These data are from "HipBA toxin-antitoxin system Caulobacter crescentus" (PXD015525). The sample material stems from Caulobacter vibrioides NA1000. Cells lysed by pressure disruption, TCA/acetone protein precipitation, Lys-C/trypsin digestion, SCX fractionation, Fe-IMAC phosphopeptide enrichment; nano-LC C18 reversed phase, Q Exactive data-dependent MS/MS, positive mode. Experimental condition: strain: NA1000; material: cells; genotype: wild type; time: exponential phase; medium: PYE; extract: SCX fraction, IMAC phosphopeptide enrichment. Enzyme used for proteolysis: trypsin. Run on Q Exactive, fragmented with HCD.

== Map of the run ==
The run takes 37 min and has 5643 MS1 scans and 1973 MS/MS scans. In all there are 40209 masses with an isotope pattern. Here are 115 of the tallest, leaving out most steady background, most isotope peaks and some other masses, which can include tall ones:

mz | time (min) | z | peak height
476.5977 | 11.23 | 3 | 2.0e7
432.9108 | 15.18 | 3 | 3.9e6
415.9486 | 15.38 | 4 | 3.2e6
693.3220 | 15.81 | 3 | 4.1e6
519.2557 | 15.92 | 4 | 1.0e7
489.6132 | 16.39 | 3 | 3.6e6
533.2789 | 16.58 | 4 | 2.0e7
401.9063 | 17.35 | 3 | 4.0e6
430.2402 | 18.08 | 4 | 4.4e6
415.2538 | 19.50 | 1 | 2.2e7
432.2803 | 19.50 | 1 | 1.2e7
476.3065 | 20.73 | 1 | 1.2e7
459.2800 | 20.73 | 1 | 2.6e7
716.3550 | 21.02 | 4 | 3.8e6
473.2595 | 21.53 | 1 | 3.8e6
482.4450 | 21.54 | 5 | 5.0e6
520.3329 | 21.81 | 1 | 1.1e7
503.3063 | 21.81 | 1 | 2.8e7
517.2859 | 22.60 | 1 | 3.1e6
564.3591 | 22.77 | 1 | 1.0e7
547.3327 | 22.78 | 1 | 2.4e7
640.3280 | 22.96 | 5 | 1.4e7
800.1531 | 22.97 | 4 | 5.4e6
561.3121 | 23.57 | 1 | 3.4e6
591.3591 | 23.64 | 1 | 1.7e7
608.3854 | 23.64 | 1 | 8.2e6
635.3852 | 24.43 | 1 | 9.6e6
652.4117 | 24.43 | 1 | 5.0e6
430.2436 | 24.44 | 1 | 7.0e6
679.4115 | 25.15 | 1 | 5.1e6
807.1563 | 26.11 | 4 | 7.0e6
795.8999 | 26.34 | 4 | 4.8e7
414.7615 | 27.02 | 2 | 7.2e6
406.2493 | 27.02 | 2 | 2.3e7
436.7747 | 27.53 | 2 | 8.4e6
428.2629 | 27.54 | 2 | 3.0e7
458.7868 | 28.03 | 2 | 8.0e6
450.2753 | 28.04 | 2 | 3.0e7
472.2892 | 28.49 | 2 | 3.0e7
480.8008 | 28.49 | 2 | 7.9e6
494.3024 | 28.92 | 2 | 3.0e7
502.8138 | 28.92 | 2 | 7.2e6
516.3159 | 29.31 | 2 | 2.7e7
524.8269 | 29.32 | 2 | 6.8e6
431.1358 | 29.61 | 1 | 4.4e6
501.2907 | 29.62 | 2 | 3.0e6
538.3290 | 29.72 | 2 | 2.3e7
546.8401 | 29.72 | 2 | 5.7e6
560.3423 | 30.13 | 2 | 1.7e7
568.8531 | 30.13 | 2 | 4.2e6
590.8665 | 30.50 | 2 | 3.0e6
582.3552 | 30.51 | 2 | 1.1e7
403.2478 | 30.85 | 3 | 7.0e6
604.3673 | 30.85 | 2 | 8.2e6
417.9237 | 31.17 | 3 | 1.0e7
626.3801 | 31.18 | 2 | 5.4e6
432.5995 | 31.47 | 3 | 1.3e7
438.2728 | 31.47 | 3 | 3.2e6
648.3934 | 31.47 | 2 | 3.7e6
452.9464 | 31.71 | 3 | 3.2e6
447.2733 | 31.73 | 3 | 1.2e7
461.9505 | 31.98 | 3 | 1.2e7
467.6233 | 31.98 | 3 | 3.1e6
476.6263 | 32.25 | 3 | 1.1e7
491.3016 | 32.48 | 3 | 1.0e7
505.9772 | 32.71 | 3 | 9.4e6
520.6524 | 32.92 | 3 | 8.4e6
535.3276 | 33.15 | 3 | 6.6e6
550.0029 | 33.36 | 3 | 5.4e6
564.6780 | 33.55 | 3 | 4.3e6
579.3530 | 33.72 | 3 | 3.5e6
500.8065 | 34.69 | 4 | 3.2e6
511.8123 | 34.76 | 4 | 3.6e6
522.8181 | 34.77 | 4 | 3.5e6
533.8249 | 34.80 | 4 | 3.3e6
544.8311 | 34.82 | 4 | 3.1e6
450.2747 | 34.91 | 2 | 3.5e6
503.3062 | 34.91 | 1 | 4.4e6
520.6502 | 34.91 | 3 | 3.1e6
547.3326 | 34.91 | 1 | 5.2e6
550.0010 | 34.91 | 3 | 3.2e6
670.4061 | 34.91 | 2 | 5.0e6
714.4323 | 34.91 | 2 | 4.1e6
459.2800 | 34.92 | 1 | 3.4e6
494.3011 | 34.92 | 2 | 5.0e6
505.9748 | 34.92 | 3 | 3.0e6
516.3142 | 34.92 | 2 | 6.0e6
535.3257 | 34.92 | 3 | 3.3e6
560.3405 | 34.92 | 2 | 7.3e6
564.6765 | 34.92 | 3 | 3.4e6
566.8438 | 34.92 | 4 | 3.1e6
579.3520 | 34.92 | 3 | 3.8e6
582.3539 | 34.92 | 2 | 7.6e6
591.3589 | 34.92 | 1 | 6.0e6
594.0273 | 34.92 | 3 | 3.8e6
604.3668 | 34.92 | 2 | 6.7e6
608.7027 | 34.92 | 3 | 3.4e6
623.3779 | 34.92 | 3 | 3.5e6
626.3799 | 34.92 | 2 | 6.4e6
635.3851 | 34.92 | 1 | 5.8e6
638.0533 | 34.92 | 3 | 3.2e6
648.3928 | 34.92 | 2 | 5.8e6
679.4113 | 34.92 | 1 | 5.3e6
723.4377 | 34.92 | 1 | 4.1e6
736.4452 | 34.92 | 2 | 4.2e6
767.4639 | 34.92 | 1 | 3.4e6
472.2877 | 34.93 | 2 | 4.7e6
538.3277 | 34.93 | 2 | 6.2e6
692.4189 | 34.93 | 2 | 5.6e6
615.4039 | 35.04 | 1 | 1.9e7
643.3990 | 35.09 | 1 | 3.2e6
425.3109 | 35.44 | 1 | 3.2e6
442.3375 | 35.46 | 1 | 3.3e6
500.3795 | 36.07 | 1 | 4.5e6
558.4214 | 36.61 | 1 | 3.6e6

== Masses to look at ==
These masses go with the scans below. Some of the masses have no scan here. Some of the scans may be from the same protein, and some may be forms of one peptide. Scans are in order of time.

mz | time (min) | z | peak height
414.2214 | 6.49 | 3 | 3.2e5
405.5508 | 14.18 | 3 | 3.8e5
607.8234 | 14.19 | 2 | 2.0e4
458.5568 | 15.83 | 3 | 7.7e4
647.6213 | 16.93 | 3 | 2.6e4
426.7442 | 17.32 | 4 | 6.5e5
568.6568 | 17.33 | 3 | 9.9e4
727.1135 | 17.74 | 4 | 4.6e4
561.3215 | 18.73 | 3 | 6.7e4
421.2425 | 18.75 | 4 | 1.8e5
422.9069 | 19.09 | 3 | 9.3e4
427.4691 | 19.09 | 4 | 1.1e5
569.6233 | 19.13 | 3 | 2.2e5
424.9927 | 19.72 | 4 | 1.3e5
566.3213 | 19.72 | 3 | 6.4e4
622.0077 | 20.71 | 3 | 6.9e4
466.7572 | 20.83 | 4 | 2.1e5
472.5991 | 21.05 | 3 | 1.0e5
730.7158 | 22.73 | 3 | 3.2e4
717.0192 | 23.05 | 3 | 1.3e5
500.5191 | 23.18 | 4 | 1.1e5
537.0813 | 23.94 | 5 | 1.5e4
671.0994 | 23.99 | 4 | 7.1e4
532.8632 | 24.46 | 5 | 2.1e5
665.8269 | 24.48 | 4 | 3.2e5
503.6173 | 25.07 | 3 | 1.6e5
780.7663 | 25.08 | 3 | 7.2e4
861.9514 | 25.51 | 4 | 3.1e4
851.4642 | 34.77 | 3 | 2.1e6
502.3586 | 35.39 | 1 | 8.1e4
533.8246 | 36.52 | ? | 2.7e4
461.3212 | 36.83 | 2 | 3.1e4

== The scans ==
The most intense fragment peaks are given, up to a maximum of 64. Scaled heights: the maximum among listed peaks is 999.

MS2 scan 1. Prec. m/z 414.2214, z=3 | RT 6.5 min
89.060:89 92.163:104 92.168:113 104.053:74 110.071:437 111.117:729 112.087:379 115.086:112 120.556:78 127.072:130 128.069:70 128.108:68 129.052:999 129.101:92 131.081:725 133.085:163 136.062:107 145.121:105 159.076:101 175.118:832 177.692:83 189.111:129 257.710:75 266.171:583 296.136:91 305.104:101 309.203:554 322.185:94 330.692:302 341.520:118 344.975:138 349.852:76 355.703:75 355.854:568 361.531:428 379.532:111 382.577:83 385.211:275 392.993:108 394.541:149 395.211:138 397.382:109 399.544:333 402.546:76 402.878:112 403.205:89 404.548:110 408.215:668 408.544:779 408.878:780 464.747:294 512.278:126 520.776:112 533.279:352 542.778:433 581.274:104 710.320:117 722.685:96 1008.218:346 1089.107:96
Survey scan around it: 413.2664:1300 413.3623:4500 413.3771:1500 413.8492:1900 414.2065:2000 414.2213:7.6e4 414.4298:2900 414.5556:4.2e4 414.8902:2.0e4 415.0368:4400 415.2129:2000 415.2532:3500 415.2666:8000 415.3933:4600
Annotation: 175.118: y1 +R, 266.171: y4 2+ +TVR, 330.692: y5 2+ +E, 395.211: y6 2+ +E, 361.531: y8 3+ +HR, 385.211: y9 3+ +A, 159.076: b2 +SA, 296.136: b3 +H, 581.274: b5 +RE, 710.320: b6 +E, 464.747: y7-NH3 2+, 533.279: y8-NH3 2+, 131.081: a2, 408.215: p-H2O 3+, 408.544: p-NH3 3+, 110.071: immonium H, 112.087: immonium R-NH3, 408.878: p-NH3 3+ 13C
Proposed sequence: SAHREETVRR
Confidence in the match: leaning, 75%
Also possible: another sequence or form (doubtful, 25%)
Source protein: 3-methyl-2-oxobutanoate hydroxymethyltransferase (panB, B8GVL8), if the peptide is right

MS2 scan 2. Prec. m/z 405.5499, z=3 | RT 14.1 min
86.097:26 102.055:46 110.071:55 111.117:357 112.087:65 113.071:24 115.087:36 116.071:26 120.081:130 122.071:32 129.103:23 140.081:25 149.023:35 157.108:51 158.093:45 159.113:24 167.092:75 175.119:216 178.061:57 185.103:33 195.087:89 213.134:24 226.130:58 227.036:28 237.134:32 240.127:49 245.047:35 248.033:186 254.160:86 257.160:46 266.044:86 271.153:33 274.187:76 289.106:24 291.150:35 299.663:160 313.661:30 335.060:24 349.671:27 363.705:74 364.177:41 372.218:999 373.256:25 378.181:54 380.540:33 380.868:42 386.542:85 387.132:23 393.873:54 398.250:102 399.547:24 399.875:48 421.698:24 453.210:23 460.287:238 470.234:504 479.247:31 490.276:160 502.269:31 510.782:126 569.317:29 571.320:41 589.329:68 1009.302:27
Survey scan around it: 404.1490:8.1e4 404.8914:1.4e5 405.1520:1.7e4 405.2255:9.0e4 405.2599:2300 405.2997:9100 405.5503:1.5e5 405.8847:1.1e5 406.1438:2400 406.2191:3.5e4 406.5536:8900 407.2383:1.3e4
Annotation: 175.119: y1 +R, 274.187: y2 +V, 373.256: y3 +V, 460.287: y4 +S, 589.329: y5 +E, 510.782: y8 2+ +RQF, 386.542: y9 3+ +H, 195.087: b2 +GH, 479.247: b4 +RQ, 240.127: b4 2+, 313.661: b5 2+ +F, 378.181: b6 2+ +E, 421.698: b7 2+ +S, 157.108: y1-H2O, 158.093: y1-NH3, 257.160: y2-NH3, 571.320: y5-H2O, 502.269: y8-NH3 2+, 167.092: a2, 399.547: p-H2O 3+, 399.875: p-NH3 3+, 102.055: immonium E, 110.071: immonium H, 112.087: immonium R-NH3, 120.081: immonium F
Proposed sequence: GHRQFESVVR
Confidence in the match: confident, 99%
Source protein: Large ribosomal subunit protein bL21 (rplU, Q9ABB2)

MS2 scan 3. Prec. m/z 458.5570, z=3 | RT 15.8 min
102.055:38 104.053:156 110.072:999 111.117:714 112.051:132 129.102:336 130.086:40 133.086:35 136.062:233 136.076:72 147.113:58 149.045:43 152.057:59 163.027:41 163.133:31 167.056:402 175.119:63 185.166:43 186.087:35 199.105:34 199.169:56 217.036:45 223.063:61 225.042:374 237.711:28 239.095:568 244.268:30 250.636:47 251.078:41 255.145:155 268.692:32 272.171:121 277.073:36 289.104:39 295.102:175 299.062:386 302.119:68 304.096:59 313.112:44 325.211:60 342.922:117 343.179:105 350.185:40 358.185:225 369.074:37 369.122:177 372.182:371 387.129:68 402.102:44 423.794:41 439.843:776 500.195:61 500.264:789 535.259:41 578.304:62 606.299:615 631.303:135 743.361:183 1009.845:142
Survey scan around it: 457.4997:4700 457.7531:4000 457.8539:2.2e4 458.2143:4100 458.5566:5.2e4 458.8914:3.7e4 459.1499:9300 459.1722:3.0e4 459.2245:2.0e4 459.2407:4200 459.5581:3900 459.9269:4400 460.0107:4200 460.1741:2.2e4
Annotation: 175.119: y1 +R, 272.171: y2 +P, 500.264: y4 +PM, 250.636: y4 2+, 631.303: y5 +M, 535.259: b4, 606.299: b5 +A, 743.361: b6 +H, 372.182: b6 2+, 255.145: y2-NH3, 578.304: a5, 104.053: immonium M, 110.072: immonium H, 136.076: immonium Y
Proposed sequence: RQSYAHMPMPR
Confidence in the match: fairly confident, 90%
Source protein: Zn-dependent protease TldD (CCNA_03522, A0A0H3CDI5)

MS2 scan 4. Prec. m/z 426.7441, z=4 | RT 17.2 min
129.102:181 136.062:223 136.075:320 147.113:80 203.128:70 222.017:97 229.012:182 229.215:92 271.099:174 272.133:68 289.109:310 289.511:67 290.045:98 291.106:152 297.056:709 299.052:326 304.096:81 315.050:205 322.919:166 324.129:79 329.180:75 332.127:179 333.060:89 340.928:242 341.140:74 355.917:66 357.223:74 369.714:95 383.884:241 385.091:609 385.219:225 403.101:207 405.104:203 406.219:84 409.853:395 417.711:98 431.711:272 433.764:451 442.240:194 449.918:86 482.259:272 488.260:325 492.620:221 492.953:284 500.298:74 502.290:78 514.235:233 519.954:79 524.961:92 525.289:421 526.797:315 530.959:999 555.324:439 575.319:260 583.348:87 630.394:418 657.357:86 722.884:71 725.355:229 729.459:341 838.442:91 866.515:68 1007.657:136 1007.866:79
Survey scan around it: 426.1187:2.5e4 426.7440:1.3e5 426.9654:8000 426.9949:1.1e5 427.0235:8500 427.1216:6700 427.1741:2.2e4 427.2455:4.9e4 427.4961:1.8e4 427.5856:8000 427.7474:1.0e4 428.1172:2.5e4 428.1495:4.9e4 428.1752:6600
Annotation: 147.113: y1 +K, 630.394: y5, 729.459: y6 +V, 866.515: y7 +H, 433.764: y7 2+, 289.511: y7 3+, 526.797: y9 2+ +GE, 575.319: y10 2+ +P, 383.884: y10 3+, 492.620: y13 3+ +RLG, 369.714: y13 4+, 530.959: y14 3+ +D, 385.219: b3 +LDR, 555.324: b5 +LG, 838.442: b8 +PGE, 519.954: b14 3+, 129.102: y1-H2O, 357.223: a3, 324.129: internal GEH, 442.240: internal DRLG, 492.953: y13 3+ 13C
Proposed sequence: LDRLGPGEHVVRLDK
Confidence in the match: fairly confident, 95%
Source protein: Endoglucanase E (CCNA_02538, A0A0H3CAX0)

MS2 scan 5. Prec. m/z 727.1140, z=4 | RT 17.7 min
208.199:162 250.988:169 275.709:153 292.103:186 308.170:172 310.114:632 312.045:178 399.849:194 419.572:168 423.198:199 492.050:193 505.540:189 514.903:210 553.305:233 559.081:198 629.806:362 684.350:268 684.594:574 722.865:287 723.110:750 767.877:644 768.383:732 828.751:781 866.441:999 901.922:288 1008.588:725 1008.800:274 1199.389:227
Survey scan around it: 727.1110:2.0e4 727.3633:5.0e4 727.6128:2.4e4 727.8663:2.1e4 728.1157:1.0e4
Annotation: 767.877: y15 2+, 310.114: b3 +DGH, 423.198: b4 +L, 901.922: b17 2+, 292.103: b3-H2O, 308.170: internal GHL, 768.383: y15 2+ 13C
Proposed sequence: DGHLVARHENEIGGTTDVASRPEFAAR
Confidence in the match: tentative, 60%
Also possible: another sequence or form (tentative, 40%)
Source protein: glycerophosphodiester phosphodiesterase (CCNA_03381, A0A0H3CC62), if the peptide is right

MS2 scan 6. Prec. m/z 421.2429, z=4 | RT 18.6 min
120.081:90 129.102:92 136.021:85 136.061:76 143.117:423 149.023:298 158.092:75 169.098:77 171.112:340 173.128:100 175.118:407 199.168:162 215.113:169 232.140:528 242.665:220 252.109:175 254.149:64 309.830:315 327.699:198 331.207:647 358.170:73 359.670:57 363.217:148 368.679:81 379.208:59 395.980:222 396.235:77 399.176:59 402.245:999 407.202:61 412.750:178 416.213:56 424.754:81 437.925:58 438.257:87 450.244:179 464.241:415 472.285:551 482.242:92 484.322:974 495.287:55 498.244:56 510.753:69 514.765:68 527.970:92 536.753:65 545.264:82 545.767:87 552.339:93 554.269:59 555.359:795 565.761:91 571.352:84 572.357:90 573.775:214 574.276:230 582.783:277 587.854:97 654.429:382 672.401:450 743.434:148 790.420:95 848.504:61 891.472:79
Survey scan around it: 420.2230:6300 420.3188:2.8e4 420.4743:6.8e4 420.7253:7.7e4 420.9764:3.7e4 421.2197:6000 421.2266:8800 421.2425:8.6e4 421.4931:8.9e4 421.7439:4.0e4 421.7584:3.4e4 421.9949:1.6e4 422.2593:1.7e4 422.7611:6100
Annotation: 175.118: y1 +R, 484.322: y4 +PLV, 242.665: y4 2+, 555.359: y5 +A, 654.429: y6 +V, 848.504: y8 +GH, 424.754: y8 2+, 552.339: y11 2+ +AAL, 587.854: y12 2+ +A, 437.925: y13 3+ +H, 495.287: y15 3+ +AT, 395.980: y16 4+ +P, 891.472: b10, 514.765: b11 2+ +H, 158.092: y1-NH3, 171.112: a2, 379.208: internal ALGH, 407.202: internal PATH, 438.257: y13 3+ 13C
Proposed sequence: TPATHAAALGHVAPLVR
Confidence in the match: confident, 99%
Source protein: Carbon-nitrogen hydrolase family protein (CCNA_00871, A0A0H3C805)

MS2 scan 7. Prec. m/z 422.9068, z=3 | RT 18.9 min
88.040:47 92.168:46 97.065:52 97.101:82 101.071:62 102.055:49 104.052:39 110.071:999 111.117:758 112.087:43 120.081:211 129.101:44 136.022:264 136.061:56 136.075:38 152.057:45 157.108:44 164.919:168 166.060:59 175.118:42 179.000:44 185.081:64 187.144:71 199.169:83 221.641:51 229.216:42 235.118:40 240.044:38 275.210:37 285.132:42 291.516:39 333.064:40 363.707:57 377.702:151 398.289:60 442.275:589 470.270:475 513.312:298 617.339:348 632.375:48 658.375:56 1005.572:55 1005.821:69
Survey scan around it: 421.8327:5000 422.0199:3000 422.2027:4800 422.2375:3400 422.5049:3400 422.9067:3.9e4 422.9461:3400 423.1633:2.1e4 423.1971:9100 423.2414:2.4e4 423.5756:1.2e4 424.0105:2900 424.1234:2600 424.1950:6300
Annotation: 175.118: y1 +R, 442.275: y4 +PGL, 221.641: y4 2+, 513.312: y5 +A, 470.270: b4, 617.339: b5 +F, 377.702: b6 2+ +H, 157.108: y1-H2O, 120.081: b2-NH3 2+, 285.132: internal FH, 88.040: immonium D, 110.071: immonium H, 112.087: immonium R-NH3
Proposed sequence: RVVDFHAPGLR
Confidence in the match: confident, 98%
Source protein: Sulfotransferase family protein (CCNA_01156, A0A0H3C5R1)

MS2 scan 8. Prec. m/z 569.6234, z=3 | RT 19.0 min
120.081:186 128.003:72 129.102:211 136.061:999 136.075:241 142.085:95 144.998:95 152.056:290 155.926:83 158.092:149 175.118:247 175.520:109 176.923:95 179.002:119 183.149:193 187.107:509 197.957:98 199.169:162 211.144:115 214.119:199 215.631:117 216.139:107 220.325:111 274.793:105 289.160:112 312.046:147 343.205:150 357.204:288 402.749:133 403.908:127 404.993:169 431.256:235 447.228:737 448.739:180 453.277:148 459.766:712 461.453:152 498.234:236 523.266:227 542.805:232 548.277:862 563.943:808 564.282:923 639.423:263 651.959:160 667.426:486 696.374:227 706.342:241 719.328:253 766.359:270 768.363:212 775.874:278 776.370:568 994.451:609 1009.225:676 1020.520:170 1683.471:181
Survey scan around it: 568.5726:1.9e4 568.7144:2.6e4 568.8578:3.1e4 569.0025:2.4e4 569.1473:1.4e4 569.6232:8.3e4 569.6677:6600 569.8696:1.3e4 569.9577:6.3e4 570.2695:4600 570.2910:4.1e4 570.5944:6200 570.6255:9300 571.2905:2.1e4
Annotation: 175.118: y1 +R, 766.359: y6, 994.451: y8 +PM, 719.328: y12 2+, 775.874: y13 2+ +L, 357.204: b6 2+, 158.092: y1-NH3, 696.374: b6-NH3, 563.943: p-NH3 3+, 136.075: immonium Y, 564.282: p-NH3 3+ 13C
Proposed sequence: RLTGERPMGWYQGR
Confidence in the match: fairly confident, 90%
Source protein: Chitooligosaccharide deacetylase (CCNA_02688, A0A0H3CB99)

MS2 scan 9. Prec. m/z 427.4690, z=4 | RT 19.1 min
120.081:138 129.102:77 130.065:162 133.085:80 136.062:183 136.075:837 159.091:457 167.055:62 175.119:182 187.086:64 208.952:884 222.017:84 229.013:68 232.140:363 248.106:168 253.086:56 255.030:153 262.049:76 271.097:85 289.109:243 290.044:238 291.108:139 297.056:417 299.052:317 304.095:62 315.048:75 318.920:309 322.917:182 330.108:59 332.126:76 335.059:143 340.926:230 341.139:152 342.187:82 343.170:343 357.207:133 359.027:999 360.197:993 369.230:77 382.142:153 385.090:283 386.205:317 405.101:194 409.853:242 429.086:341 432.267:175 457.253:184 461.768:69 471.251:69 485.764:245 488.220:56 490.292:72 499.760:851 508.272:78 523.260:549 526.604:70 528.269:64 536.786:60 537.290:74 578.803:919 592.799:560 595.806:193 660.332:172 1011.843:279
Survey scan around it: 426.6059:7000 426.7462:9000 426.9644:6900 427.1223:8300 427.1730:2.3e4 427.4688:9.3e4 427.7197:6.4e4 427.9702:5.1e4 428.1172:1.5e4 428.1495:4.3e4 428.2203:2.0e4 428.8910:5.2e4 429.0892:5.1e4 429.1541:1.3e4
Annotation: 175.119: y1 +R, 232.140: y2 +G, 360.197: y3 +Q, 523.260: y4 +Y, 357.207: b6 2+, 471.251: b8 2+ +PM, 499.760: b9 2+ +G, 592.799: b10 2+ +W, 342.187: y3-H2O, 343.170: y3-NH3, 136.075: immonium Y, 159.091: immonium W
Proposed sequence: RLTGERPMGWYQGR
Confidence in the match: confident, 98%
Source protein: Chitooligosaccharide deacetylase (CCNA_02688, A0A0H3CB99)

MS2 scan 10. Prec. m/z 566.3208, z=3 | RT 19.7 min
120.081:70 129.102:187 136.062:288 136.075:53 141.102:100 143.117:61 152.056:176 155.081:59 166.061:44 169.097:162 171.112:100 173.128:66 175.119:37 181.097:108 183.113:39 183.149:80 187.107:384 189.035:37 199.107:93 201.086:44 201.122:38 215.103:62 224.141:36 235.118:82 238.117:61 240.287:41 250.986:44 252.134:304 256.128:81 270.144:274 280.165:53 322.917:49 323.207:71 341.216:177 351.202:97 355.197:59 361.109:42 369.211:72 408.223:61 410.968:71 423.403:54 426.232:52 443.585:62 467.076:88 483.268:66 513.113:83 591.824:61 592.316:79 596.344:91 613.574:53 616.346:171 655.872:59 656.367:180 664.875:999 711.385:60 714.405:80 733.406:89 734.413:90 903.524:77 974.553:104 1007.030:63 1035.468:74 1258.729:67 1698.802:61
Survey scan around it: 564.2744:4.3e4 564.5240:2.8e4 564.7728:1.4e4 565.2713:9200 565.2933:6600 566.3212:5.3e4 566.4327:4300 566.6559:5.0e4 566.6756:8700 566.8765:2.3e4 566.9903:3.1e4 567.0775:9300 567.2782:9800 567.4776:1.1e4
Annotation: 483.268: y4, 596.344: y5 +L, 733.406: y6 +H, 903.524: y8 +GL, 974.553: y9 +A, 616.346: y12 2+ +GTV, 664.875: y13 2+ +P, 714.405: y14 2+ +V, 169.097: b2 +AP, 270.144: b3 +T, 369.211: b4 +V, 129.102: y1-H2O, 655.872: y13-H2O 2+, 656.367: y13-NH3 2+, 252.134: b3-H2O, 351.202: b4-H2O, 141.102: a2, 341.216: a4, 143.117: internal VA-CO, 155.081: internal PG, 171.112: internal VA, 173.128: internal TV-CO, 181.097: internal PT-H2O, 183.113: internal TV-H2O, 199.107: internal PT, 201.122: internal TV, 238.117: internal PGT-H2O, 256.128: internal PGT, 355.197: internal TVPG, 426.232: internal PGTVA
Proposed sequence: APTVPGTVAGLHLAHQK
Confidence in the match: confident, 99%
Source protein: Glutathione hydrolase proenzyme (CCNA_01035, A0A0H3C5B7)

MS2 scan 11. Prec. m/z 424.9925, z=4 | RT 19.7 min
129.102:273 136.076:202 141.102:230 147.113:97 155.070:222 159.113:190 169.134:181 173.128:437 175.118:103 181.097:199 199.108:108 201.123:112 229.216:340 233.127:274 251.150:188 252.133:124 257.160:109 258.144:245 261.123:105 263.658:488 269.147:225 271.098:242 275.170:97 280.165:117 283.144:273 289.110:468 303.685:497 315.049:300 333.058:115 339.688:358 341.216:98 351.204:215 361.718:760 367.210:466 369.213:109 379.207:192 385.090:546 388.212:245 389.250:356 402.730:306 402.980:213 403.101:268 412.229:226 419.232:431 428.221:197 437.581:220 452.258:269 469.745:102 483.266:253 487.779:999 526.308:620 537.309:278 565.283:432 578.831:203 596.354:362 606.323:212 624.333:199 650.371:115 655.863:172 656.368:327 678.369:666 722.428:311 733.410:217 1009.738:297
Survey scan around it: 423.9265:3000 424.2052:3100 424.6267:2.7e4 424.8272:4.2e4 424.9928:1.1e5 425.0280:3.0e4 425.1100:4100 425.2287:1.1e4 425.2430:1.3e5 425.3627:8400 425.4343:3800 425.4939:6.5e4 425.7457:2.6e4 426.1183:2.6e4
Same neutral mass as scan 10, at another charge and at about the same time. Recurring here: scan 10's b4, y4, y5 and y6.
Annotation: 147.113: y1 +K, 275.170: y2 +Q, 412.229: y3 +H, 483.266: y4 +A, 596.354: y5 +L, 733.410: y6 +H, 367.210: y6 2+, 452.258: y8 2+ +GL, 487.779: y9 2+ +A, 537.309: y10 2+ +V, 369.213: b4, 624.333: b7 +PGT, 129.102: y1-H2O, 257.160: y2-H2O, 258.144: y2-NH3, 578.831: y11-H2O 2+, 655.863: y13-H2O 2+, 656.368: y13-NH3 2+, 252.133: b3-H2O, 351.204: b4-H2O, 606.323: b7-H2O, 141.102: a2, 341.216: a4, 379.207: internal AGLH
Proposed sequence: APTVPGTVAGLHLAHQK
Confidence in the match: confident, 99%
Source protein: Glutathione hydrolase proenzyme (CCNA_01035, A0A0H3C5B7)

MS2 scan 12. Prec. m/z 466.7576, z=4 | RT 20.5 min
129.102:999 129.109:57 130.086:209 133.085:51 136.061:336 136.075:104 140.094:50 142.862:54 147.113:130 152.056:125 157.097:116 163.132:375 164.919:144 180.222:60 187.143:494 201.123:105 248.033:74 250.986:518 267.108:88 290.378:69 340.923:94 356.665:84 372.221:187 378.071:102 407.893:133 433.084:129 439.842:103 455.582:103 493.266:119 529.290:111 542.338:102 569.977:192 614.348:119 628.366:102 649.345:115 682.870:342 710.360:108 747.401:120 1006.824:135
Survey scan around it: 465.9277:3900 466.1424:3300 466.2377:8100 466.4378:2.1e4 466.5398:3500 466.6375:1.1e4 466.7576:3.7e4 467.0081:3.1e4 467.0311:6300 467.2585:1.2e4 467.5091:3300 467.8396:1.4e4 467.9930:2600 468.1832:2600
Annotation: 147.113: y1 +K, 614.348: y10 2+, 682.870: y11 2+ +H, 455.582: y11 3+, 747.401: y12 2+ +E, 569.977: y14 3+ +TL, 157.097: b2 +GV, 130.086: y1-NH3, 129.102: a2, 136.075: immonium Y
Proposed sequence: GVTLEHAEHYLRPTLK
Confidence in the match: fairly confident, 90%
Source protein: Single-stranded-DNA-specific exonuclease RecJ (recJ, A0A0H3C6L4)

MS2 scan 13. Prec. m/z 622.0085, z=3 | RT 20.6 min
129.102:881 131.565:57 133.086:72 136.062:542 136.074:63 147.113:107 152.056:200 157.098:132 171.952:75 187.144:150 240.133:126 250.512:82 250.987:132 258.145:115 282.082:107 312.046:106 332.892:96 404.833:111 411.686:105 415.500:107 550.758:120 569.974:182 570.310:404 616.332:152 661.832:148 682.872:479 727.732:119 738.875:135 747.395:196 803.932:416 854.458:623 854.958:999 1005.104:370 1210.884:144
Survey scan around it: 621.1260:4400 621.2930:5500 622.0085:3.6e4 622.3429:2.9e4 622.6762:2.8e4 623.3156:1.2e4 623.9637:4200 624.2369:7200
Same neutral mass as scan 12, in a different charge state and at about the same time. Shared peaks include scan 12's b2, y1, y11 2+, y12 2+ and y14 3+.
Annotation: 147.113: y1 +K, 682.872: y11 2+, 747.395: y12 2+ +E, 803.932: y13 2+ +L, 854.458: y14 2+ +T, 569.974: y14 3+, 157.098: b2 +GV, 258.145: b3 +T, 570.310: y9-NH3 2+, 738.875: y12-NH3 2+, 240.133: b3-H2O, 129.102: a2, 616.332: p-NH3 3+, 136.074: immonium Y, 854.958: y14 2+ 13C
Proposed sequence: GVTLEHAEHYLRPTLK
Confidence in the match: fairly confident, 90%
Source protein: Single-stranded-DNA-specific exonuclease RecJ (recJ, A0A0H3C6L4)

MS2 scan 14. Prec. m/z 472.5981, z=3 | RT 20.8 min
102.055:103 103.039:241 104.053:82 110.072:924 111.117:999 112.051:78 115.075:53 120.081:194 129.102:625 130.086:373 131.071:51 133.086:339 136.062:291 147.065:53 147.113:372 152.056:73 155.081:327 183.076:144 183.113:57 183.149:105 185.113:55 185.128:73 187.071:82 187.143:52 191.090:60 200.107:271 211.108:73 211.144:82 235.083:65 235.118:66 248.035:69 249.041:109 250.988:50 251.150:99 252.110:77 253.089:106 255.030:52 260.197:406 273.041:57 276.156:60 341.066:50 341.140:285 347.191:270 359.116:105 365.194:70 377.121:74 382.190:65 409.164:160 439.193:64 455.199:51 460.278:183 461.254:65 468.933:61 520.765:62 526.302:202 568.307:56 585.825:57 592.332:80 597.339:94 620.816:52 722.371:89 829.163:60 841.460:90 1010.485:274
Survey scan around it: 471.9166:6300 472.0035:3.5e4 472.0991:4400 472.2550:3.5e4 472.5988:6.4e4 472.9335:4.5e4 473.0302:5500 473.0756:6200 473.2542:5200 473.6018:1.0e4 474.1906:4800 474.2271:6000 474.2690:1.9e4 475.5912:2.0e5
Annotation: 147.113: y1 +K, 276.156: y2 +E, 347.191: y3 +A, 460.278: y4 +I, 597.339: y5 +H, 841.460: y7 +LM, 526.302: y9 2+ +PL, 365.194: b3 +LNH, 129.102: y1-H2O, 130.086: y1-NH3, 585.825: y10-H2O 2+, 211.108: b2-NH3, 382.190: internal LMH, 592.332: internal PLLMH, 102.055: immonium E, 104.053: immonium M, 110.072: immonium H
Proposed sequence: LNHPLLMHIAEK
Confidence in the match: confident, 99%
Source protein: Carboxymethylenebutenolidase (CCNA_03874, A0A0H3CEA0)

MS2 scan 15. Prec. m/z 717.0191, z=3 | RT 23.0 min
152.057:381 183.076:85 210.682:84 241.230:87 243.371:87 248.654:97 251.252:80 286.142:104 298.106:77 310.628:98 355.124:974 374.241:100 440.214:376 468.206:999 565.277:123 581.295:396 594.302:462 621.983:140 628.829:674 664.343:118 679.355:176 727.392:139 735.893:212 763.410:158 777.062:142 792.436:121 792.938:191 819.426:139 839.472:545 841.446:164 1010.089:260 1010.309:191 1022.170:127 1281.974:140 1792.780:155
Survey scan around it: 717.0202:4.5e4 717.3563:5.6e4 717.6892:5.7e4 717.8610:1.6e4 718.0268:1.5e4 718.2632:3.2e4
Annotation: 374.241: y4, 839.472: y8, 183.076: b2 +[Gln->pyro-Glu]-QA, 298.106: b3 +D, 355.124: b4 +G, 468.206: b5 +L, 581.295: b6 +L, 628.829: y12-H3PO4 2+, 679.355: y13-H3PO4 2+, 735.893: y14-H3PO4 2+, 792.436: y15-H3PO4 2+, 440.214: a5, 286.142: internal DGL, 792.938: y15-H3PO4 2+ 13C
Proposed sequence: [Gln->pyro-Glu]-QADGLLLTPS[Phospho]HNPPRDGGIK
Confidence in the match: fairly confident, 90%
Source protein: Phosphoglucomutase (CCNA_00083, A0A0H3C2P3)

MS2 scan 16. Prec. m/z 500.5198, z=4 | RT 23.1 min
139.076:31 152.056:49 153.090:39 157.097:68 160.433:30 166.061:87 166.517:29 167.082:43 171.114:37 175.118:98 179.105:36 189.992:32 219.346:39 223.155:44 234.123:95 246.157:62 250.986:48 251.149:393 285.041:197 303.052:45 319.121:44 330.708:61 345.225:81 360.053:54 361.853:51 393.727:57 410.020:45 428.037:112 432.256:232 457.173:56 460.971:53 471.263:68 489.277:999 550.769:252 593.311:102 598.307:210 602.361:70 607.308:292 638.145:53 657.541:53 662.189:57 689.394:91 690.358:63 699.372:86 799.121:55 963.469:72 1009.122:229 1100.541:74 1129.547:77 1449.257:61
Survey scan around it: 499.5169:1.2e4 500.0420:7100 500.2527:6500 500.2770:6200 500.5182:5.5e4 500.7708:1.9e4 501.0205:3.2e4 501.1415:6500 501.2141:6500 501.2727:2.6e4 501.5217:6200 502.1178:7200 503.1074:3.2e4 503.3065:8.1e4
Annotation: 175.118: y1 +R, 246.157: y2 +A, 345.225: y3 +V, 432.256: y4 +S, 489.277: y5 +G, 602.361: y6 +I, 689.394: y7 +S, 393.727: y8 2+ +P, 251.149: b2 +IH, 1100.541: b10, 550.769: b10 2+, 607.308: b11 2+ +L, 471.263: y5-H2O, 598.307: b11-H2O 2+, 690.358: b13-H2O 2+, 223.155: a2, 171.114: internal IG
Proposed sequence: IHTMGFRGEALPSIGSVAR
Confidence in the match: confident, 99%
Source protein: DNA mismatch repair protein MutL (mutL, B8H173)

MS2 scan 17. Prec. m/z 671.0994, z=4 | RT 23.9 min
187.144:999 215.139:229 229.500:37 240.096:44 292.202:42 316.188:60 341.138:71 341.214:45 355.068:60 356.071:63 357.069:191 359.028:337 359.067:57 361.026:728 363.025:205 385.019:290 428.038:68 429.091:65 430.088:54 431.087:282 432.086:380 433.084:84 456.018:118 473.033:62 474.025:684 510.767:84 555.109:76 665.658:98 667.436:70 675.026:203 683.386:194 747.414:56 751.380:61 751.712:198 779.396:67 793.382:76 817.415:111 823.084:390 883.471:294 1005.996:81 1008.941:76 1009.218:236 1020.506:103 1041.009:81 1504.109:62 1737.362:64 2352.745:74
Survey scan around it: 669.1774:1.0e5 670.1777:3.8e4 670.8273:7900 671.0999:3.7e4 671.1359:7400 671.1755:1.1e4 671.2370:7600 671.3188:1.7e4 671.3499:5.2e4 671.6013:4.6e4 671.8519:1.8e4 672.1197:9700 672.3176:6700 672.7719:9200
Annotation: 683.386: y6, 883.471: y8 +AE, 510.767: y9 2+ +H, 1041.009: y19 2+, 751.712: y21 3+ +TA, 823.084: y23 3+ +TL, 215.139: b2 +TI, 316.188: b3 +T, 187.144: a2
Proposed sequence: TITLTAAHDGFTFTALHAEPEGPRK
Confidence in the match: fairly confident, 90%
Source protein: Carboxymethylenebutenolidase (CCNA_00511, A0A0H3C611)

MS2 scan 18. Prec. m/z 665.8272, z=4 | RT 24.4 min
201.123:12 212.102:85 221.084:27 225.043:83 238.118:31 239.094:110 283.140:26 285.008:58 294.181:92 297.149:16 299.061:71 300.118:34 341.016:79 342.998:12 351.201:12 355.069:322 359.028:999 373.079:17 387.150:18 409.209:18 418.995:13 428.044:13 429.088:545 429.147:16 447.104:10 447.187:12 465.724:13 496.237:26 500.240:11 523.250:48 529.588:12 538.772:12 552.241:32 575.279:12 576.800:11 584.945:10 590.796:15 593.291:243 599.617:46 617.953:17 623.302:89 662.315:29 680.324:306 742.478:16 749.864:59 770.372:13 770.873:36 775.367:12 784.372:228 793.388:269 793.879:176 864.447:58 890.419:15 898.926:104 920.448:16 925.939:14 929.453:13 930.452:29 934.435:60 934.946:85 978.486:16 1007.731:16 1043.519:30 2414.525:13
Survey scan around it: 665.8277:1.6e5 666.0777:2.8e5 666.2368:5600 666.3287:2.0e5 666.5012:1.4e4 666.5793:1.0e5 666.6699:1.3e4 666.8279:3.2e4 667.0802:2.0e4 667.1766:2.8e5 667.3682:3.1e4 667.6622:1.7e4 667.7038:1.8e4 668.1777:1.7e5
Annotation: 294.181: y2 +FK, 409.209: y3 +D, 496.237: y4 +S, 593.291: y5 +P, 297.149: y5 2+, 680.324: y6 +S, 864.447: y8 +AL, 978.486: y9 +N, 552.241: b5, 793.388: b8 +GLA, 930.452: b9 +H, 465.724: b9 2+, 1043.519: b10 +L, 590.796: b11 2+ +H, 749.864: b15 2+, 500.240: b15 3+, 898.926: b18 2+ +SPN, 599.617: b18 3+, 934.435: b19 2+ +A, 623.302: b19 3+, 575.279: y5-H2O, 662.315: y6-H2O, 775.367: b8-H2O, 784.372: b16-H2O 2+, 890.419: b18-NH3 2+, 925.939: b19-NH3 2+, 283.140: internal PNA, 300.118: internal PSD, 387.150: internal SPSD, 447.187: internal PSDF
Proposed sequence: LGEHDGLAHLHFGGGSPNALSPSDFK
Confidence in the match: confident, 99%
Source protein: Coproporphyrinogen-III oxidase (hemN, A0A0H3C9G8)

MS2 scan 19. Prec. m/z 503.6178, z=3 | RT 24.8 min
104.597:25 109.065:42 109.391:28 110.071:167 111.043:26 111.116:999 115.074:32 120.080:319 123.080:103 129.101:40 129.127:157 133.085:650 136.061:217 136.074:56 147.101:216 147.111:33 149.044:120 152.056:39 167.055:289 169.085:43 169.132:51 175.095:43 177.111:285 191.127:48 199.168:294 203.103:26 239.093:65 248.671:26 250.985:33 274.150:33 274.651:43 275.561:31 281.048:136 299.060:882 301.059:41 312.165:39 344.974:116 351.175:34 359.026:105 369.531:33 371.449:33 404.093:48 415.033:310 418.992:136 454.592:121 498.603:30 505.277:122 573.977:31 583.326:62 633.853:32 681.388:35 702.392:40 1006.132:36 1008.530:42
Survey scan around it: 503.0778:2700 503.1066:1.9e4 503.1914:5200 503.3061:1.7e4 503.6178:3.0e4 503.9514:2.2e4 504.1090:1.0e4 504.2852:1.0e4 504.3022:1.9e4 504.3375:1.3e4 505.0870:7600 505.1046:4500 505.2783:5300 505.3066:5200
Annotation: 147.111: y1 +K, 702.392: y6, 583.326: y11 2+, 681.388: y13 2+ +PV, 454.592: y13 3+, 312.165: b6 2+, 129.101: y1-H2O, 110.071: immonium H, 120.080: immonium F, 136.074: immonium Y
Proposed sequence: FPVAAHALAYLAHK
Confidence in the match: fairly confident, 90%
Source protein: Rrf2 family protein (CCNA_00131, A0A0H3C5A0)

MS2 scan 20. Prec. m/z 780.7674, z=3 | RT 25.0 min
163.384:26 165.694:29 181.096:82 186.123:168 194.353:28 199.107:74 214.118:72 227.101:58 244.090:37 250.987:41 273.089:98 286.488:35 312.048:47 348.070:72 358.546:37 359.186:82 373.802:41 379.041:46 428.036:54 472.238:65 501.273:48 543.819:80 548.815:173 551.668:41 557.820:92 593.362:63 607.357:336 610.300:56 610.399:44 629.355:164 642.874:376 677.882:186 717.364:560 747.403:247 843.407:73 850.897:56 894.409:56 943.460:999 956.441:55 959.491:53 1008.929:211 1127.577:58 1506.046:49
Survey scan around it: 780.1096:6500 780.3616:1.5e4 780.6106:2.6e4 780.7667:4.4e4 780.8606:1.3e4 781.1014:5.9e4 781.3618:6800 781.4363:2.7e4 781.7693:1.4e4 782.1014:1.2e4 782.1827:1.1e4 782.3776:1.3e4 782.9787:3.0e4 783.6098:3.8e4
Annotation: 717.364: y6, 359.186: y6 2+, 943.460: y8 +PE, 472.238: y8 2+, 1127.577: y10 +AL, 214.118: b2 +NV, 501.273: b9 2+, 557.820: b10 2+ +L, 607.357: b11 2+ +V, 642.874: b12 2+ +A, 548.815: b10-H2O 2+, 186.123: a2, 199.107: internal PE-CO, 227.101: internal PE
Proposed sequence: NVTLVLHHSLVALPEPGYQPR
Confidence in the match: fairly confident, 90%
Source protein: Zinc-dependent metalloprotease, MMP subfamily 2 (CCNA_03467, A0A0H3CF07)

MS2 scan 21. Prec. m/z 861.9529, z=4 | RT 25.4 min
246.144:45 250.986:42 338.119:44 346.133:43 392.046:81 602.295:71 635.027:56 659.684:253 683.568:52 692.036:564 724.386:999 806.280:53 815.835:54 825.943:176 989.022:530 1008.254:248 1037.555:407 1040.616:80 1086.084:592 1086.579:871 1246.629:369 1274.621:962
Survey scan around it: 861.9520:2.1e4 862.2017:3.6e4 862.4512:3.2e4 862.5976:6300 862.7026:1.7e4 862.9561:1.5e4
Annotation: 1040.616: y9, 825.943: y16 2+, 989.022: y20 2+, 659.684: y20 3+, 1037.555: y21 2+ +P, 692.036: y21 3+, 1086.084: y22 2+ +P, 724.386: y22 3+, 602.295: b12 2+, 1274.621: b13 +A, 1246.629: a13, 1086.579: y22 2+ 13C
Proposed sequence: GAFRPQVFEGGGAPPPAASPAAAANDSRELPILGR
Confidence in the match: tentative, 60%
Also possible: another sequence or form (tentative, 40%)
Source protein: LexA repressor (lexA, Q9A724), if the peptide is right

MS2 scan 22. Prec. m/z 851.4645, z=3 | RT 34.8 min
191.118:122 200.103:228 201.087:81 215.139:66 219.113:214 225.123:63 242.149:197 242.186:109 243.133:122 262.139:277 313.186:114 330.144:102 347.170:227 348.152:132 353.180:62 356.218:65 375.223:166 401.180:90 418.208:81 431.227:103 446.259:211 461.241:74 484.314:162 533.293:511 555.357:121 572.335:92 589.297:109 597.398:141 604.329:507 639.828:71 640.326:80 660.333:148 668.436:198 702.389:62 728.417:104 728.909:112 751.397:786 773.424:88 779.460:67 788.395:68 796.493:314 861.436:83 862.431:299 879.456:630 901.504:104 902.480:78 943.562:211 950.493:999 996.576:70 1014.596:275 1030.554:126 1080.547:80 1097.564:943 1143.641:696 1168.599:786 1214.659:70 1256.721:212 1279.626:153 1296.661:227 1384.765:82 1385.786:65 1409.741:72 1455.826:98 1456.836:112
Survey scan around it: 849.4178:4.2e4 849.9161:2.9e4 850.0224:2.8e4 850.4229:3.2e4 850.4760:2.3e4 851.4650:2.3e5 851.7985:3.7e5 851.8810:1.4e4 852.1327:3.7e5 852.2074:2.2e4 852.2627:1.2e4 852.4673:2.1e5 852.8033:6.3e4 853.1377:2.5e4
Annotation: none
Proposed sequence: no peptide assigned

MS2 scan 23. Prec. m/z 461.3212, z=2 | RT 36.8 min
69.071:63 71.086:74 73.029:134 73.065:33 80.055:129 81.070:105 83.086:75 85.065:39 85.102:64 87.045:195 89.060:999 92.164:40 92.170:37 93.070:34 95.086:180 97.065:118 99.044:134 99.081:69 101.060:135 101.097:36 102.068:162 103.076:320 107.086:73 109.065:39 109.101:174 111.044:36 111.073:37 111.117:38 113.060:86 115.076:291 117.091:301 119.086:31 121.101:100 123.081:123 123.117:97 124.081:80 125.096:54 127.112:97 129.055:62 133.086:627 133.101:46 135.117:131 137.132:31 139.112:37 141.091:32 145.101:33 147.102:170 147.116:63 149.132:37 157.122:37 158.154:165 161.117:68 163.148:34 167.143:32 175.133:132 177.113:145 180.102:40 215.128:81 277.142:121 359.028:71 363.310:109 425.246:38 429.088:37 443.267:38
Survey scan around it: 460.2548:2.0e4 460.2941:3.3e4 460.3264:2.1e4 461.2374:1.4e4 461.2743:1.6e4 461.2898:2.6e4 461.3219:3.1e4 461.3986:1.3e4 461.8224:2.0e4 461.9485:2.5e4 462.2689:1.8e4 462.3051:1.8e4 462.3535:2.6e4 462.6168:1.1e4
Annotation: none
Proposed sequence: none found

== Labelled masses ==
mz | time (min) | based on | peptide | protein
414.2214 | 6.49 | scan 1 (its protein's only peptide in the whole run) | SAHREETVRR (uncertain) | panB, if the peptide is right (rests on one peptide)
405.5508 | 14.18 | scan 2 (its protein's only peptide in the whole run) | GHRQFESVVR | rplU (rests on one peptide)
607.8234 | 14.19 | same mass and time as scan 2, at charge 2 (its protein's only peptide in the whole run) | GHRQFESVVR | rplU (rests on one peptide)
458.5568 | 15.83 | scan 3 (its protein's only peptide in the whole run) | RQSYAHMPMPR | Zn-dependent protease TldD (A0A0H3CDI5) (rests on one peptide)
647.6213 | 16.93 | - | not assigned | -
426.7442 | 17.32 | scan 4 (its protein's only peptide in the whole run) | LDRLGPGEHVVRLDK | Endoglucanase E (A0A0H3CAX0) (rests on one peptide)
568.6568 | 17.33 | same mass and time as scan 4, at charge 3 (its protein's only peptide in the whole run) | LDRLGPGEHVVRLDK | Endoglucanase E (A0A0H3CAX0) (rests on one peptide)
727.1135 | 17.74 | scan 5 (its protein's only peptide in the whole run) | DGHLVARHENEIGGTTDVASRPEFAAR (uncertain) | glycerophosphodiester phosphodiesterase (A0A0H3CC62), if the peptide is right (rests on one peptide)
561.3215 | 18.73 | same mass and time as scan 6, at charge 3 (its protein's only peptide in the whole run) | TPATHAAALGHVAPLVR | Carbon-nitrogen hydrolase family protein (A0A0H3C805) (rests on one peptide)
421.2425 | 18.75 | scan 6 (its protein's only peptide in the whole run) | TPATHAAALGHVAPLVR | Carbon-nitrogen hydrolase family protein (A0A0H3C805) (rests on one peptide)
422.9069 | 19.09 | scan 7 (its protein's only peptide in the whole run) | RVVDFHAPGLR | Sulfotransferase family protein (A0A0H3C5R1) (rests on one peptide)
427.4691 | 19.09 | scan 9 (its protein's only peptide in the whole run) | RLTGERPMGWYQGR | Chitooligosaccharide deacetylase (A0A0H3CB99) (rests on one peptide)
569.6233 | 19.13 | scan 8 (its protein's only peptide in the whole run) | RLTGERPMGWYQGR | Chitooligosaccharide deacetylase (A0A0H3CB99) (rests on one peptide)
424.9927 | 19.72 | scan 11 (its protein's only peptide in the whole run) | APTVPGTVAGLHLAHQK | Glutathione hydrolase proenzyme (A0A0H3C5B7) (rests on one peptide)
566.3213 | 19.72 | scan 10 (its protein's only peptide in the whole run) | APTVPGTVAGLHLAHQK | Glutathione hydrolase proenzyme (A0A0H3C5B7) (rests on one peptide)
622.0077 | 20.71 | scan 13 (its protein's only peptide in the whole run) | GVTLEHAEHYLRPTLK | recJ (rests on one peptide)
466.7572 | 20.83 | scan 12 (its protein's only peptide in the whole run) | GVTLEHAEHYLRPTLK | recJ (rests on one peptide)
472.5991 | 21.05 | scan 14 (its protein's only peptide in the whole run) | LNHPLLMHIAEK | Carboxymethylenebutenolidase (A0A0H3CEA0) (rests on one peptide)
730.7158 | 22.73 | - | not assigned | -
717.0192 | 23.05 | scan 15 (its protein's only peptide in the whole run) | [Gln->pyro-Glu]-QADGLLLTPS[Phospho]HNPPRDGGIK | Phosphoglucomutase (A0A0H3C2P3) (rests on one peptide)
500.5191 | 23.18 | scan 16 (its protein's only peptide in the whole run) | IHTMGFRGEALPSIGSVAR | mutL (rests on one peptide)
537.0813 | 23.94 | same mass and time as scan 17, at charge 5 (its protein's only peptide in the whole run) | TITLTAAHDGFTFTALHAEPEGPRK | Carboxymethylenebutenolidase (A0A0H3C611) (rests on one peptide)
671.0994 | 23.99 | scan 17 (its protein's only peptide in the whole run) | TITLTAAHDGFTFTALHAEPEGPRK | Carboxymethylenebutenolidase (A0A0H3C611) (rests on one peptide)
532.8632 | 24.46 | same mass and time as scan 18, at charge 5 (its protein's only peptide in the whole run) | LGEHDGLAHLHFGGGSPNALSPSDFK | hemN (rests on one peptide)
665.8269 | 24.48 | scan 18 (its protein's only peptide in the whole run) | LGEHDGLAHLHFGGGSPNALSPSDFK | hemN (rests on one peptide)
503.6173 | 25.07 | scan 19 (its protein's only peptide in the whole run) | FPVAAHALAYLAHK | Rrf2 family protein (A0A0H3C5A0) (rests on one peptide)
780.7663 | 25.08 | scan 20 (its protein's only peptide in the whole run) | NVTLVLHHSLVALPEPGYQPR | Zinc-dependent metalloprotease, MMP subfamily 2 (A0A0H3CF07) (rests on one peptide)
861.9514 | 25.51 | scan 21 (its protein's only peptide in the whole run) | GAFRPQVFEGGGAPPPAASPAAAANDSRELPILGR (uncertain) | lexA, if the peptide is right (rests on one peptide)
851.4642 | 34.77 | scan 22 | not assigned | -
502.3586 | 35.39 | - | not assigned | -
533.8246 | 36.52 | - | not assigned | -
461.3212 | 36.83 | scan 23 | not assigned | -